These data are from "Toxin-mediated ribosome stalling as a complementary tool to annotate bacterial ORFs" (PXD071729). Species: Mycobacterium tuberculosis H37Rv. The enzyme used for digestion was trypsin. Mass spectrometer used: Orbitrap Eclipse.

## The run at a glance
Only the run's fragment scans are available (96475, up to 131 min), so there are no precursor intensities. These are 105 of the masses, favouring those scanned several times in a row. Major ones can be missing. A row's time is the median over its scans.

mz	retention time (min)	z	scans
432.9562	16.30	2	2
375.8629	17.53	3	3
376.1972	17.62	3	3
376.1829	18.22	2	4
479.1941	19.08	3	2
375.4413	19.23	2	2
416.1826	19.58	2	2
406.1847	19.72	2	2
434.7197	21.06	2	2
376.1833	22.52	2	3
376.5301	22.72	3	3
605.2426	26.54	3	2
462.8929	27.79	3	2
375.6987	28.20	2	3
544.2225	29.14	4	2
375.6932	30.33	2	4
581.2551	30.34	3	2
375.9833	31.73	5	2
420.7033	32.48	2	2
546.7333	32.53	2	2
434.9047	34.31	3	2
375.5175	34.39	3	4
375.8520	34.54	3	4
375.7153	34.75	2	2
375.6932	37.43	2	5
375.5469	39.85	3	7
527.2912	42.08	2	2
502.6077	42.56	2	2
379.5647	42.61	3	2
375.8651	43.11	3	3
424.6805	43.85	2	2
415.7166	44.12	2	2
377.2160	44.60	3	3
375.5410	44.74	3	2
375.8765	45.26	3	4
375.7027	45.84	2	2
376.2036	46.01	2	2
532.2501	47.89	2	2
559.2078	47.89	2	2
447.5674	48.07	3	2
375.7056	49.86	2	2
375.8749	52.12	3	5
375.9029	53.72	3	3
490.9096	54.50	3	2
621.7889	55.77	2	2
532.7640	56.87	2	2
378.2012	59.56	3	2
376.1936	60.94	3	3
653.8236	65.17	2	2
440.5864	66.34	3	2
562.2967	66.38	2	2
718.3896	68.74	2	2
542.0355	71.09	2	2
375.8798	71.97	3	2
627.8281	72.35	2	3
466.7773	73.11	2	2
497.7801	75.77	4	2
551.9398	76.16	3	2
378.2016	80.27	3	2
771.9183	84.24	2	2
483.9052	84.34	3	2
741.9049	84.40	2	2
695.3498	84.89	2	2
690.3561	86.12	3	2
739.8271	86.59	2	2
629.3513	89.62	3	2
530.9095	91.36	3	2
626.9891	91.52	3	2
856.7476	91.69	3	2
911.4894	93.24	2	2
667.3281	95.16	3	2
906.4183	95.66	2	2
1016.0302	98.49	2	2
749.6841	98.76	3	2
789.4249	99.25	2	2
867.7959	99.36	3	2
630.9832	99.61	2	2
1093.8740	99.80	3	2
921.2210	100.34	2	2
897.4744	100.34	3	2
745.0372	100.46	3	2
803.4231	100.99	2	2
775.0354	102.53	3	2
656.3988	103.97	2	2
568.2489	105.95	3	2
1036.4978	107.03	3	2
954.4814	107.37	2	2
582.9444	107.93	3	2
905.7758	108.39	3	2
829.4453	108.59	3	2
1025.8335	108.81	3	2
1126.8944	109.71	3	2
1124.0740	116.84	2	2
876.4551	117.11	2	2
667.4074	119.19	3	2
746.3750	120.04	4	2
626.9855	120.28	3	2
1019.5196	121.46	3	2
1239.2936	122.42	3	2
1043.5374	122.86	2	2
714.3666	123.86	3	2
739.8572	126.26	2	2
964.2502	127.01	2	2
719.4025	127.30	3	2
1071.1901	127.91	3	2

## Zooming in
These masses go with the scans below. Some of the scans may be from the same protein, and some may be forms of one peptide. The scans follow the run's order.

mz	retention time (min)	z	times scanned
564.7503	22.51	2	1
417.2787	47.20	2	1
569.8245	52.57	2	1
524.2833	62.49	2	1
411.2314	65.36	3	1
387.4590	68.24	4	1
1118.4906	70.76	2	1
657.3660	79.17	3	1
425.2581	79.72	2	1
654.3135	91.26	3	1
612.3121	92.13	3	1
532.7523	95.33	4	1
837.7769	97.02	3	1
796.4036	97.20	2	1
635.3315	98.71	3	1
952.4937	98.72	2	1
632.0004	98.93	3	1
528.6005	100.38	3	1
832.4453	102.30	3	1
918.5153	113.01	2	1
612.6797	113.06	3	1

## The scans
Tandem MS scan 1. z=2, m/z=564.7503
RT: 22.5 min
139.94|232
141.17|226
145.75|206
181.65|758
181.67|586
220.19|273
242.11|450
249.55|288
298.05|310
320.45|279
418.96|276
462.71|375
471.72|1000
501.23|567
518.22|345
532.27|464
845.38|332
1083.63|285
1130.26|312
Identified fragments: int PGS 242.11, y10-H2O^2 462.71, y10^2 471.72, y5 501.23, b11-H2O^2 518.22, y9 845.38
Proposed sequence: DAPGSAEPGDRG
Posterior probability: 0.90

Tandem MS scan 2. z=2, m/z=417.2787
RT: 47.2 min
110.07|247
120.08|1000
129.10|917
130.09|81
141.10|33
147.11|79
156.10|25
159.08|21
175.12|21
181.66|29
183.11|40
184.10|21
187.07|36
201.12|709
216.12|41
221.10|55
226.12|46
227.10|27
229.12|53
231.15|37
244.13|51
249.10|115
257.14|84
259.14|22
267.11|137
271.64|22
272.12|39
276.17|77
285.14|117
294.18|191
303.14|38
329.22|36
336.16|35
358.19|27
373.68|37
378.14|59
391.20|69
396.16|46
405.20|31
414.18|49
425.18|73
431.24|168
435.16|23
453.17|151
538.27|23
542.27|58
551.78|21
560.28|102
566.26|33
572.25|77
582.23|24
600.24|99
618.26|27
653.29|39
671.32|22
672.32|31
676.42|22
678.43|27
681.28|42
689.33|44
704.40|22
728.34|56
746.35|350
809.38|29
Identified fragments: no assignments
Proposed sequence: no peptide assigned
Several fragments fit a peptide of similar m/z: FKDLGEEHFK/3 at m/z 417.21, with y1 147.11, b2 276.17, y2 294.18, b3 391.20, y3 431.24, y4 560.28, y5 689.33, y6 746.35

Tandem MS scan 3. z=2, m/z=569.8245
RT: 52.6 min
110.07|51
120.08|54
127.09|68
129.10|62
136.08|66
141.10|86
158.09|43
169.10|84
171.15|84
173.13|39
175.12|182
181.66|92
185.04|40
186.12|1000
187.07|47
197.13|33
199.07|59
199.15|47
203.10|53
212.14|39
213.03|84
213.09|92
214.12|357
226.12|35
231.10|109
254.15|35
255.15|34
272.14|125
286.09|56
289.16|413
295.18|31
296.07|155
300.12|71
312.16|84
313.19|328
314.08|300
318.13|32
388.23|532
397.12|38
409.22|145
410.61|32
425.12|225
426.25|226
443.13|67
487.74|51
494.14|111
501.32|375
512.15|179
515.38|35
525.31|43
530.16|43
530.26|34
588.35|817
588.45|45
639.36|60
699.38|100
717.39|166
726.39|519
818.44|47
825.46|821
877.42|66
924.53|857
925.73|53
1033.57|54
Identified fragments: no assignments
Proposed sequence: no reliable match
Several fragments fit a peptide of similar m/z: NVVVSNVPGPR/2 at m/z 569.32, with y1 175.12, b2 214.12, b3 313.19, y4 426.25, y5 525.31, y6 639.36, y7 726.39, y8 825.46, y9 924.53

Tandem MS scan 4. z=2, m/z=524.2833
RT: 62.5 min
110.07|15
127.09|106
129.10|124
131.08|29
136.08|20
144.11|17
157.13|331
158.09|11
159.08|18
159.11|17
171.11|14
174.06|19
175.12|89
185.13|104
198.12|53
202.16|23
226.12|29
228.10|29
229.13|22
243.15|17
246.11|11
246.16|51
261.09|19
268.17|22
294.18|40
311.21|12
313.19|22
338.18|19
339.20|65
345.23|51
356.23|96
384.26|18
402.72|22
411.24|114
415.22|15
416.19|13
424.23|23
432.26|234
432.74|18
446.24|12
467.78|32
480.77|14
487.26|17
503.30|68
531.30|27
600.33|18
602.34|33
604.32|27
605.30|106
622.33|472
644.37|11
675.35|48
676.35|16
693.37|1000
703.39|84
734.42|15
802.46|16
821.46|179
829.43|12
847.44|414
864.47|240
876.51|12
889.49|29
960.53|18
Identified fragments: a2 131.08, y1-NH3 158.09, b2 159.08, y1 175.12, b3-H2O 228.10, b3 246.11, y9^2 480.77, y4 531.30, y5 602.34, y6 703.39, y7 802.46, y8 889.49, y9 960.53
Proposed sequence: SASVTAVAWR
Posterior probability: 0.85

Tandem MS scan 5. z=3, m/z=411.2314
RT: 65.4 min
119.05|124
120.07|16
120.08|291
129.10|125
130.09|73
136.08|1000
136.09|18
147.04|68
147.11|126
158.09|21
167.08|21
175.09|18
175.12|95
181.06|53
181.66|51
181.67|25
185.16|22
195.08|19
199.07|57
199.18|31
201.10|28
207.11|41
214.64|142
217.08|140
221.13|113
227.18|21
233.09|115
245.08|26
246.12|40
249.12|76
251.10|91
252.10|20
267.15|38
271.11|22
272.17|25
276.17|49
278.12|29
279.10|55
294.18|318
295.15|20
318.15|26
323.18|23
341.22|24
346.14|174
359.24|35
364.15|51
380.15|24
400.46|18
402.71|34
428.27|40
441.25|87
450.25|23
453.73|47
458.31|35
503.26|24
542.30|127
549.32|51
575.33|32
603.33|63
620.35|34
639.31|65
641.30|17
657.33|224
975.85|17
Identified fragments: Imm-F 120.08, y1-NH3 158.09, y1 175.12, a2 199.18, y3^2 214.64, b2 227.18, y3 428.27, y7^2 453.73, y8^2 503.26, y5-NH3 641.30
Proposed sequence: ILVFTDDPRR
Posterior probability: 0.90

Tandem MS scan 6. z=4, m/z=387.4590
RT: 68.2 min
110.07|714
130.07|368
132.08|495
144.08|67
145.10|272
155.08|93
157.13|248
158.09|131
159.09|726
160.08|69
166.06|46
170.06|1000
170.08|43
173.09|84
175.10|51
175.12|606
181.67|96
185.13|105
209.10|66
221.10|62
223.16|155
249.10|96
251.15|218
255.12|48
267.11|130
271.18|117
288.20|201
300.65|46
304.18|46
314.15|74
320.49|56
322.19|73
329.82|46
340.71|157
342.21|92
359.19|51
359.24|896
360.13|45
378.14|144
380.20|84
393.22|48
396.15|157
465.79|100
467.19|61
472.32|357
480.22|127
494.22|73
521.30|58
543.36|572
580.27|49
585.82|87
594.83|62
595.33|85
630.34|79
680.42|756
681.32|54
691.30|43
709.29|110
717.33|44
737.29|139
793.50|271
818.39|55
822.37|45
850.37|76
Identified fragments: Imm-H 110.07, int TA-CO 145.10, int TA-H2O 155.08, int AI-CO 157.13, y1-NH3 158.09, Imm-W 159.09, int TA 173.09, y1 175.12, int AI 185.13, int HA 209.10, int HL-CO 223.16, int EH-H2O 249.10, int HL 251.15, int EH 267.11, y2-NH3 271.18, y2 288.20, int LHA 322.19, y6^2 340.71, y3-NH3 342.21, y3 359.24, int EEH-H2O 378.14, int EHL 380.20, int HAIA 393.22, int EEH 396.15, y8^2 465.79, int AEEH 467.19, y4 472.32, y9-H2O^2 521.30, y5 543.36, y10-H2O^2 585.82, y10^2 594.83, y10^2 13C 595.33, y11^2 630.34, y6 680.42, y7 793.50
Proposed sequence: WTAEEHLHAIALR
Posterior probability: 0.99

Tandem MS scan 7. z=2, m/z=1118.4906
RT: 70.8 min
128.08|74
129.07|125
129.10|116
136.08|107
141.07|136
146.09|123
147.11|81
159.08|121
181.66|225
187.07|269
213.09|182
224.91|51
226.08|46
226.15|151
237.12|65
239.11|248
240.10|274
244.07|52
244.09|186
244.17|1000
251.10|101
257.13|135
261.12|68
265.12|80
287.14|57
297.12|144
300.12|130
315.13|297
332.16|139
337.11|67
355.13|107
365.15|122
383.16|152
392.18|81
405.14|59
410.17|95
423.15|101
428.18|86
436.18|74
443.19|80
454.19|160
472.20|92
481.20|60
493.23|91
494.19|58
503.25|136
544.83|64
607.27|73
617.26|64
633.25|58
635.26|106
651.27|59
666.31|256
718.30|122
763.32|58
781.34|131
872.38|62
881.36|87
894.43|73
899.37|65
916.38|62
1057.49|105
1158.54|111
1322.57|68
Identified fragments: no assignments
Proposed sequence: not identified
Several fragments fit a peptide of similar m/z: ADQQPDSTAYTYIDYGSDPK/2 at m/z 1117.99, with y1 147.11, b2 187.07, y2 244.17, b3 315.13, b4 443.19, y5 503.25, y6 666.31, y7 781.34, y9 1057.49

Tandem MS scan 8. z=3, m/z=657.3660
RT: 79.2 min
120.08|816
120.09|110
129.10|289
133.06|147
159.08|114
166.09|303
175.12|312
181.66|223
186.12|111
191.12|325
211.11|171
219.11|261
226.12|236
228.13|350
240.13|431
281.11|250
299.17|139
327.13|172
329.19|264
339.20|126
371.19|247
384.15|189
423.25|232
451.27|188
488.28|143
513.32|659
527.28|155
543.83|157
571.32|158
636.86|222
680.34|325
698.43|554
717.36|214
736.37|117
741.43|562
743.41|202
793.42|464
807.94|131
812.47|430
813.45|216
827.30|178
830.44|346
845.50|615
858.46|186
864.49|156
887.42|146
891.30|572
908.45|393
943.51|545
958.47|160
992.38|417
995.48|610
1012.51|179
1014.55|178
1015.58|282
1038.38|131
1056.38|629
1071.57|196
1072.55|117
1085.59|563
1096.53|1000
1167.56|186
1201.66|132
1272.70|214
Identified fragments: Imm-F 120.08, y1 175.12, b2-H2O 226.12, b3-H2O 339.20, y7^2 423.25, y4 513.32, y10^2 543.83, y12^2 636.86, y6 698.43, y14^2 743.41, y7 845.50, b10-NH3 995.48, b10 1012.51, y11 1201.66, y12 1272.70
Proposed sequence: DKLQNVADAGIFGKPQLR
Posterior probability: 0.99
Apparently also in the isolation window: IEQMAGLLEPGR/2 at m/z 657.35, with y3 329.19, b3 371.19, y5 571.32, y7 741.43, y8 812.47, y10 1071.57

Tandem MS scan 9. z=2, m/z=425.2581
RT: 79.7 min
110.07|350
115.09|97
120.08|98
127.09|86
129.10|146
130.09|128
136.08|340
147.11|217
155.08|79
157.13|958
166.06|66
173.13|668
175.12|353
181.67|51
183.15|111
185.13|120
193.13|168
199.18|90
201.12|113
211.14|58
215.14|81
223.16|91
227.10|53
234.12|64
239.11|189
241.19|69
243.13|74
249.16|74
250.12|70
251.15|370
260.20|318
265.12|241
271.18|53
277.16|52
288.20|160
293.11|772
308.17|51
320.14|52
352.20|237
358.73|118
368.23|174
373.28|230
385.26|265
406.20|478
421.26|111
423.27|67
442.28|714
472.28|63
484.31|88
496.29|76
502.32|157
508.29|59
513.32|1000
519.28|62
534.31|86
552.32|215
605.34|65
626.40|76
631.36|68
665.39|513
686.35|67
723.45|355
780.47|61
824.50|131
Identified fragments: y1-H2O 129.10, y1-NH3 130.09, Imm-Y 136.08, y1 147.11, a2 157.13, b2 185.13, y2 260.20, y3 373.28, int LYE 406.20, y4-H2O 484.31, y4 502.32, int LYEL 519.28, y5 665.39
Proposed sequence: ALYELLK
Posterior probability: 0.99
Apparently also in the isolation window: SLLHTPLAGPLR/3 at m/z 425.59, with y1 175.12, b2 201.12, y2 288.20, y3 385.26, y4 442.28, y5 513.32, b5 552.32, y6 626.40, y7 723.45, y8 824.50

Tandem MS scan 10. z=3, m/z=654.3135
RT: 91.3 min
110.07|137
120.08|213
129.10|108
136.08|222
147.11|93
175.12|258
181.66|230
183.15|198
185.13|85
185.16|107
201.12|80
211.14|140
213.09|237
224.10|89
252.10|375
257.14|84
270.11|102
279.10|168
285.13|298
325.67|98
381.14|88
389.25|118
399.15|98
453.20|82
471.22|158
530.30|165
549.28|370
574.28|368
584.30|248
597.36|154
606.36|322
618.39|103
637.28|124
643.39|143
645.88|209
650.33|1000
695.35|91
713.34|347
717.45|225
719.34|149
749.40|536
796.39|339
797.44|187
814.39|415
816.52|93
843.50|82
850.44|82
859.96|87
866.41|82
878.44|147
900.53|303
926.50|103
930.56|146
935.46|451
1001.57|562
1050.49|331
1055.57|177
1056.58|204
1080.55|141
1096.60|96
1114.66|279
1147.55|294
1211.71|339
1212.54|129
Identified fragments: Imm-H 110.07, Imm-F 120.08, y1 175.12, int VT 201.12, int PD 213.09, a2 257.14, int PDG 270.11, b2 285.13, y5^2 325.67, y3 389.25, int PDGE 399.15, b3-H2O 453.20, b3 471.22, y4 549.28, y10^2 574.28, b4 584.30, y5 650.33, b5 713.34, y6 749.40, b6-H2O 796.39, b6 814.39, y7 878.44, y8 935.46, y9 1050.49, y10 1147.55, b10 1212.54
Proposed sequence: HFWLETPDGEVTC(cam)TLR
Posterior probability: 0.99

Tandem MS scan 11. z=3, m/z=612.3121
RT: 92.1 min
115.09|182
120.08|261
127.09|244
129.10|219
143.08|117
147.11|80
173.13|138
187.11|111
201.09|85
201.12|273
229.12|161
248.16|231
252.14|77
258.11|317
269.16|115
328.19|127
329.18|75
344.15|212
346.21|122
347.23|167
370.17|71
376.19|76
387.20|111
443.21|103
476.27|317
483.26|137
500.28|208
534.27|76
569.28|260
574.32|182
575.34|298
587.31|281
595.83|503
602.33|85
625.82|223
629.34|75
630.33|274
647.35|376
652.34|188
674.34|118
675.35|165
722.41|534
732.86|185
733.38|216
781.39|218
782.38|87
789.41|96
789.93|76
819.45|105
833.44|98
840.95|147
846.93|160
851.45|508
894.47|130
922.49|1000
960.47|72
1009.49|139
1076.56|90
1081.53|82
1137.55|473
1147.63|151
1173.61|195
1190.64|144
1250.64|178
Identified fragments: a2 115.09, y1-H2O 129.10, b2 143.08, y1 147.11, b3 258.11, int LDV 328.19, int DLD 344.15, int DLDV 443.21, y10^2 569.28, y11^2 625.82, y5 652.34, y12^2 675.35, y13^2 732.86, y6 781.39, y14^2 789.41, y15^2 846.93, y7 894.47, y8 1009.49, y10 1137.55, y11 1250.64
Proposed sequence: AADLDVLGADIEAYRDK
Posterior probability: 0.99

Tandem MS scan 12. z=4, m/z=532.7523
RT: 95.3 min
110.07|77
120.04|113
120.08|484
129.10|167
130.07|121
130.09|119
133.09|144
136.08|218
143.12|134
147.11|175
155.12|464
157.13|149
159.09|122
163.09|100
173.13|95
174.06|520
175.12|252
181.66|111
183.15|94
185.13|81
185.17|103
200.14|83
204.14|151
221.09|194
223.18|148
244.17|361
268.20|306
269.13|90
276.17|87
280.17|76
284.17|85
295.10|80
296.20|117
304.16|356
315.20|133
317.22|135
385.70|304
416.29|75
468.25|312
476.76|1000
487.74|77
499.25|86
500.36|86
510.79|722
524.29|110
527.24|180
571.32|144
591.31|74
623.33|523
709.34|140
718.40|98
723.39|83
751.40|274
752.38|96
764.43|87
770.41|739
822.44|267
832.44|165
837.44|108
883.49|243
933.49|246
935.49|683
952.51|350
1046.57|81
Identified fragments: no assignments
Proposed sequence: none found

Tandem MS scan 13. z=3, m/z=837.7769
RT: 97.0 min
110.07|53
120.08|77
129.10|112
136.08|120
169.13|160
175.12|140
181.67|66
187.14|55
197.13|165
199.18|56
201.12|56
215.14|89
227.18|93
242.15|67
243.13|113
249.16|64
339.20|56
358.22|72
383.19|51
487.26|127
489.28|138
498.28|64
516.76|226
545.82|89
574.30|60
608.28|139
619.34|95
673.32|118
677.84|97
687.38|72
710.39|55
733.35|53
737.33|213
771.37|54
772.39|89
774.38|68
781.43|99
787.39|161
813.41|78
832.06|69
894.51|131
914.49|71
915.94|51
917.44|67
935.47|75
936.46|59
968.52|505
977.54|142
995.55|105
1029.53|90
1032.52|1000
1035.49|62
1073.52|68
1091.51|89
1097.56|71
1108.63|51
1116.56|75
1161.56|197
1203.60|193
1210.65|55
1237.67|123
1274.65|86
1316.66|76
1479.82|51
Identified fragments: int PV-CO 169.13, y1 175.12, int LT-CO 187.14, int PV 197.13, int LT 215.14, int LE 243.13, int PVAD 383.19, b10-H2O^2 489.28, b10^2 498.28, y9^2 516.76, b11-H2O^2 545.82, y5 608.28, b12^2 619.34, b7 710.39, y6 737.33, y7-CH4SO 772.39, b8 781.43, b9 894.51, y8-H2O 917.44, y8 935.47, y9-CH4SO 968.52, b10-H2O 977.54, b10 995.55, y9 1032.52, y10-CH4SO 1097.56, b11 1108.63, y10 1161.56, y11-CH4SO 1210.65, b12 1237.67, y11 1274.65, b14 1479.82
Proposed sequence: AQKPVADALTLELEPVVEANM(ox)TR
Posterior probability: 0.99

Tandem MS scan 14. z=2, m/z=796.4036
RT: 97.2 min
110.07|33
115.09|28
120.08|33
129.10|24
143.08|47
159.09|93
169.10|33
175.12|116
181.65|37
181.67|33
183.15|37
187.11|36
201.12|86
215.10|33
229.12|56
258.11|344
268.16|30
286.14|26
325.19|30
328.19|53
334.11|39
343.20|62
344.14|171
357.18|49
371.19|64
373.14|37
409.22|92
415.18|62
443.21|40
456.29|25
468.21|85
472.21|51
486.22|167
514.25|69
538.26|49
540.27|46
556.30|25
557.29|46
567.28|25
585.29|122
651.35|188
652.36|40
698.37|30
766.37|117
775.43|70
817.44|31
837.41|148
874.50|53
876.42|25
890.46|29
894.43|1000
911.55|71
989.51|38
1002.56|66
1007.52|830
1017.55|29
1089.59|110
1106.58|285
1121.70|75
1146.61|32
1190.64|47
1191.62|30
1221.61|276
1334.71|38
Against scan 11, the neutral mass is about 243.12 Da lighter. Shared peaks include that scan's b2 and b3. Shifted by that mass: that scan's y5 to 409.22 (y3 here), y6 to 538.26 (y4 here), y7 to 651.35 (y5 here), y8 to 766.37 (y6 here), y10 to 894.43 (y8 here).
Identified fragments: a2 115.09, b2 143.08, y1 175.12, int DL-CO 201.12, int DL 229.12, b3 258.11, int LDV 328.19, a4 343.20, int DLD 344.14, int LGAD 357.18, b4 371.19, y3 409.22, int ADLD 415.18, int DLDV 443.21, b5-H2O 468.21, b5 486.22, y4 538.26, a6 557.29, b6-H2O 567.28, b6 585.29, y5 651.35, b7 698.37, y6 766.37, y7 837.41, y8-H2O 876.42, y8 894.43, y9-H2O 989.51, y9 1007.52, y10 1106.58, y11 1221.61
Proposed sequence: AADLDVLGADIEAYR
Posterior probability: 0.99
Apparently also in the isolation window: VDWTSGAVSVLTEAR/2 at m/z 795.91, with b2 215.10, y7 775.43, y8 874.50, y10 1002.56, y11 1089.59, y12 1190.64

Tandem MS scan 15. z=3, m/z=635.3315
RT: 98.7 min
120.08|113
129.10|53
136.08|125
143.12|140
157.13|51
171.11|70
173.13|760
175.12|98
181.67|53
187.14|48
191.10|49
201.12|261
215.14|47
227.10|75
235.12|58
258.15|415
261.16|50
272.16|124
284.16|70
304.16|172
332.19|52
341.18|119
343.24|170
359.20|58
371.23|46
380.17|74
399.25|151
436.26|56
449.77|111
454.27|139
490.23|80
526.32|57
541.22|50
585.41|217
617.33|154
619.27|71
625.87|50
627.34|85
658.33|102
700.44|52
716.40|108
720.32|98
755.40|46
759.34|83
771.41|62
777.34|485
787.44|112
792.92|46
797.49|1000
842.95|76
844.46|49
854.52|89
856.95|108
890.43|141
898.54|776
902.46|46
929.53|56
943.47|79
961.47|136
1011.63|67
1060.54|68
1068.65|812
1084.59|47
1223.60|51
Identified fragments: Imm-Y 136.08, y1 175.12, y2 304.16, y7-H2O^2 380.17, y4 490.23, y5 619.27, y6 720.32, y7-H2O 759.34, y7 777.34, b9 844.46, y8 890.43, y9 961.47, y10 1060.54, y11 1223.60
Proposed sequence: AGVPATALYVALGTEADER
Posterior probability: 0.99
Apparently also in the isolation window: SIGITPDALILR/2 at m/z 634.88, with b2 201.12, b3 258.15, b4 371.23, y5 585.41, y6 700.44, b8 755.40, y7 797.49, y8 898.54, y9 1011.63, y10 1068.65

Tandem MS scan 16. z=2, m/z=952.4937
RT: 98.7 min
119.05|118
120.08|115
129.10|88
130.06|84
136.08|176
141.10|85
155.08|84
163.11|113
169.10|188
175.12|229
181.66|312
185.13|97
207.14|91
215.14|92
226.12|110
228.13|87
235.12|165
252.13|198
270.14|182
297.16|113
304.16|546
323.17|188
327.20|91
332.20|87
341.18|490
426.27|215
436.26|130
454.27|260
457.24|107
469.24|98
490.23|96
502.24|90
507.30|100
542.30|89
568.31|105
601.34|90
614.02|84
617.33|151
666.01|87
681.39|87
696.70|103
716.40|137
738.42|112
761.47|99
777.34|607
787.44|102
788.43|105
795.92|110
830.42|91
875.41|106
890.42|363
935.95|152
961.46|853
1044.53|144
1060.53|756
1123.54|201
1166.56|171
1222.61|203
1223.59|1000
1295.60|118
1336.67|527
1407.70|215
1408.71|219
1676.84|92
Same neutral mass as scan 15, at another charge and at about the same time. Recurring here: that scan's y1, y2, y4, y7, y8, y9, y10 and y11.
Identified fragments: Imm-Y 136.08, int PA-CO 141.10, int PA 169.10, y1 175.12, int AL 185.13, b3 228.13, int PAT-H2O 252.13, int PAT 270.14, y2 304.16, int PATA 341.18, int PATAL 454.27, y4 490.23, b7 568.31, int PATALY 617.33, b8 681.39, y7 777.34, y16-NH3^2 830.42, y8 890.42, y9 961.46, y10 1060.53, y11 1223.59, y12 1336.67, y13 1407.70, y13 13C 1408.71, y16 1676.84
Proposed sequence: AGVPATALYVALGTEADER
Posterior probability: 0.99

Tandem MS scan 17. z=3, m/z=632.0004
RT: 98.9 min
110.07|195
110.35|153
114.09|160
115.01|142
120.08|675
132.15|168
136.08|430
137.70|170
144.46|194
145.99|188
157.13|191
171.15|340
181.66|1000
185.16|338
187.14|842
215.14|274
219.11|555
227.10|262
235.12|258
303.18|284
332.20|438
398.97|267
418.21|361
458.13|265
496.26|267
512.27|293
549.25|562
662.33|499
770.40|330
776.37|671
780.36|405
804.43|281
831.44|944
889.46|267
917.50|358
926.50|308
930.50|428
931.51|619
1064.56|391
Identified fragments: Imm-H 110.07, a2 187.14, b2 215.14, y3 418.21, y4 549.25, y5 662.33, y6 776.37, y15-H2O^2 831.44, y7 889.46
Proposed sequence: TLPAHELATALNLMNER
Posterior probability: 0.90

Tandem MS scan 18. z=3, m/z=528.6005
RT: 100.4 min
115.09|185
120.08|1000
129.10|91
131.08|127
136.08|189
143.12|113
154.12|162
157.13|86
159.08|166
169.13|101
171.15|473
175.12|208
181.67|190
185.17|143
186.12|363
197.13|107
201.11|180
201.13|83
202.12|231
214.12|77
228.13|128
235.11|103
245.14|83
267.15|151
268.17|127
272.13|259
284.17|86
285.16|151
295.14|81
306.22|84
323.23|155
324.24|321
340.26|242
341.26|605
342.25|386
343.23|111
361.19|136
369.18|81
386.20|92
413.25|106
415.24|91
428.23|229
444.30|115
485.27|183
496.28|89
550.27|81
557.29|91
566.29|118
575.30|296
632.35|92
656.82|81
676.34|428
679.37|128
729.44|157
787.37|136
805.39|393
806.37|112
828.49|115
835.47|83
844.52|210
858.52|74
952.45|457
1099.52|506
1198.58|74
Identified fragments: Imm-F 120.08, y1-H2O 129.10, a2 131.08, b2 159.08, y2-NH3 267.15, y2 284.17, int GIN 285.16, int NVF 361.19, b4-NH3 369.18, b4 386.20, y4 428.23, b5 485.27, y9^2 550.27, y5-H2O 557.29, y5 575.30, b6 632.35, y11^2 656.82, y6 676.34, y7-H2O 787.37, y7 805.39, y8 952.45, y9 1099.52, y10 1198.58
Proposed sequence: TGINVFFETFGSHK
Posterior probability: 0.99

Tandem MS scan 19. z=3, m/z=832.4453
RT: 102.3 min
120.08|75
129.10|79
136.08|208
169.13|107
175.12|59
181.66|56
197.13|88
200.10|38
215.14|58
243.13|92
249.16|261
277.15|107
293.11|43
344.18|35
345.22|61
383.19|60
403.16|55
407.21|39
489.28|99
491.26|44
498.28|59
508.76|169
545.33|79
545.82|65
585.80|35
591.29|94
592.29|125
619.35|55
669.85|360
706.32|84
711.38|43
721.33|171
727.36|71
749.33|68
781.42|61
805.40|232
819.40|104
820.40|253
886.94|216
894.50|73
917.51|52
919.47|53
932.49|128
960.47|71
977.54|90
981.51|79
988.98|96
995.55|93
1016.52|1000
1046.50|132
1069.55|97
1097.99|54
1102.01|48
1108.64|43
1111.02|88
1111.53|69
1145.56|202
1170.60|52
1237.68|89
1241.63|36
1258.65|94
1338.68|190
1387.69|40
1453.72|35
Compared with scan 13, this peptide measures about 15.99 Da lighter. Recurring here: that scan's b8, b9, b10, b10^2, b11, b12, b12^2 and y1. Shifted by that mass, divided by the ion's charge: that scan's y5 to 592.29, y6 to 721.33, y8 to 919.47, y9 to 1016.52, y9^2 to 508.76.
Identified fragments: int PV-CO 169.13, y1 175.12, int PV 197.13, b2 200.10, int LT 215.14, int LE 243.13, int TLE 344.18, int PVAD 383.19, y3 407.21, b10-H2O^2 489.28, b10^2 498.28, y9^2 508.76, b11-H2O^2 545.82, y5 592.29, b12^2 619.35, y6 721.33, b8 781.42, y7 820.40, b9 894.50, y8 919.47, b10-H2O 977.54, b10 995.55, y9 1016.52, b11 1108.64, y10 1145.56, b12 1237.68, y11-NH3 1241.63, y11 1258.65, y12 1387.69
Proposed sequence: AQKPVADALTLELEPVVEANMTR
Posterior probability: 0.99

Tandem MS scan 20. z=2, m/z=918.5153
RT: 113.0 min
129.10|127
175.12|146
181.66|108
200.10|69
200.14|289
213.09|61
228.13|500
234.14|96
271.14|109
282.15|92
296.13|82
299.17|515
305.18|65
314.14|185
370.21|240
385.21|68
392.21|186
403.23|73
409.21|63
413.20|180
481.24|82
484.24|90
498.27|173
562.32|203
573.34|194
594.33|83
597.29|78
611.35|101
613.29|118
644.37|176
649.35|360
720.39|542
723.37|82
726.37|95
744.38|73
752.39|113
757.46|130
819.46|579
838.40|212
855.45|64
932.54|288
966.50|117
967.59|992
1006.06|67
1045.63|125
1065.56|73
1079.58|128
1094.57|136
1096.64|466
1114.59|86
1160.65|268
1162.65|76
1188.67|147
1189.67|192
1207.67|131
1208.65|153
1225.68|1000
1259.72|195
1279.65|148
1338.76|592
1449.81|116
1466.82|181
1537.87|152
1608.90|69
Identified fragments: y1 175.12, int AQ 200.10, a2 200.14, b2 228.13, int AAQ 271.14, b3-NH3 282.15, b3 299.17, b4 370.21, y3 403.23, b5-NH3 481.24, b5 498.27, y5 573.34, b6-NH3 594.33, b6 611.35, y6 644.37, b7-NH3 723.37, y7 757.46, y9 967.59, b10 1079.58, y10 1096.64, y11-H2O 1207.67, y11-NH3 1208.65, y11 1225.68, y12 1338.76, y13-NH3 1449.81, y13 1466.82, y14 1537.87, y15 1608.90
Proposed sequence: NLAAQIEEPILAGLIDR
Posterior probability: 0.99
Apparently also in the isolation window: ETTVAELKPGSPDGIVDLLVASGLSASK/3 at m/z 918.83, with y2 234.14, y3 305.18, y4 392.21, y6 562.32, y7 649.35, y8 720.39, b7 744.38, y9 819.46, y10 932.54, y11 1045.63, y12 1160.65, y13 1259.72

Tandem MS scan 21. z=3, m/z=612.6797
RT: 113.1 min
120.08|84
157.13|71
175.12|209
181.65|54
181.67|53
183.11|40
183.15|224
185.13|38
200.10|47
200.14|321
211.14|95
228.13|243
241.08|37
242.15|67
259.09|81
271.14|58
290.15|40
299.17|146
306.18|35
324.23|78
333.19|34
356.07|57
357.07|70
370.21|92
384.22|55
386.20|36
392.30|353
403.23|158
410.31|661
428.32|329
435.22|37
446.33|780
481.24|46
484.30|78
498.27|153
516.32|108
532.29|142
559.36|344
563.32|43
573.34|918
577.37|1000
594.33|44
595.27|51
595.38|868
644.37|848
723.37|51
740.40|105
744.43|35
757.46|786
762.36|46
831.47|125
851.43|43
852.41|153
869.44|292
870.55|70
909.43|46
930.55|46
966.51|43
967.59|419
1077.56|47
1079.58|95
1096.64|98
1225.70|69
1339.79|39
The same neutral mass as scan 20, in a different charge state and at about the same time. Recurring here: scan 20's b10, y1, y3, y5, y6, y7, y9 and y10.
Identified fragments: int LA-CO 157.13, y1 175.12, int PI-CO 183.15, int LA 185.13, int AQ 200.10, a2 200.14, int PI 211.14, b2 228.13, int EE-H2O 241.08, int QI 242.15, int EE 259.09, int AAQ 271.14, y2 290.15, b3 299.17, int PIL 324.23, b4 370.21, int LAAQ 384.22, y3-NH3 386.20, y3 403.23, b5-NH3 481.24, y9^2 484.30, b5 498.27, y4 516.32, y5 573.34, b6-NH3 594.33, y6 644.37, b7-NH3 723.37, b7 740.40, y7 757.46, b8-H2O 851.43, b8-NH3 852.41, b8 869.44, y9 967.59, b10 1079.58, y10 1096.64
Proposed sequence: NLAAQIEEPILAGLIDR
Posterior probability: 0.99
Apparently also in the isolation window: MFGIQNAFVSVLAQGTR/3 at m/z 613.66, with y3 333.19, y5 532.29, b7 762.36, y8 831.47, b8 909.43, y9 930.55

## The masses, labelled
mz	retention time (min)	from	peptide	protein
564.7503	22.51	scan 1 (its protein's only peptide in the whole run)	DAPGSAEPGDRG	PPE3 (rests on one peptide)
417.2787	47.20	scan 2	no label	-
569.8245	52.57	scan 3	no label	-
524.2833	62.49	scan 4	SASVTAVAWR	Rv3579c
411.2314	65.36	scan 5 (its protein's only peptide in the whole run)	ILVFTDDPRR	Rv0572c (rests on one peptide)
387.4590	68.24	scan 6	WTAEEHLHAIALR	desA2
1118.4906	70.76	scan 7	no label	-
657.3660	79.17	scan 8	DKLQNVADAGIFGKPQLR	desA2
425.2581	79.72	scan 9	ALYELLK	Rv2851c
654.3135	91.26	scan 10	HFWLETPDGEVTC(cam)TLR	Rv2851c
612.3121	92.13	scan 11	AADLDVLGADIEAYRDK	desA2
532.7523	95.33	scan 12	no label	-
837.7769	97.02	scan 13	AQKPVADALTLELEPVVEANM(ox)TR	desA2
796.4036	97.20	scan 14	AADLDVLGADIEAYR	desA2
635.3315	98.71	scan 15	AGVPATALYVALGTEADER	Rv3579c
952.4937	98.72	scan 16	AGVPATALYVALGTEADER	Rv3579c
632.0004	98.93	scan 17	TLPAHELATALNLMNER	ethR
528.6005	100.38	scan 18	TGINVFFETFGSHK	ethR
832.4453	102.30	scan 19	AQKPVADALTLELEPVVEANMTR	desA2
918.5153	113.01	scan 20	NLAAQIEEPILAGLIDR	desA2
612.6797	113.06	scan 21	NLAAQIEEPILAGLIDR	desA2

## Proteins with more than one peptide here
- Scans 4, 15 and 16: 2 peptides of Uncharacterized tRNA/rRNA methyltransferase Rv3579c (Rv3579c, P9WFY5). These scans cover residues 82-100 and 196-205 of its 322 residues.
- Scans 6, 8, 11, 13, 14, 19, 20 and 21: 6 peptides of Putative acyl-[acyl-carrier-protein] desaturase DesA2 (desA2, P9WNZ5). These scans cover residues 2-24, 103-115, 168-184 and 219-251 of its 275 residues.
- Scans 9 and 10: 2 peptides of UPF0039 protein Rv2851c (Rv2851c, P9WFQ5). These scans cover residues 17-23 and 51-66 of its 156 residues.
- Scans 17 and 18: 2 peptides of HTH-type transcriptional regulator EthR (ethR, P9WMC1). These scans cover residues 105-118 and 165-181 of its 216 residues.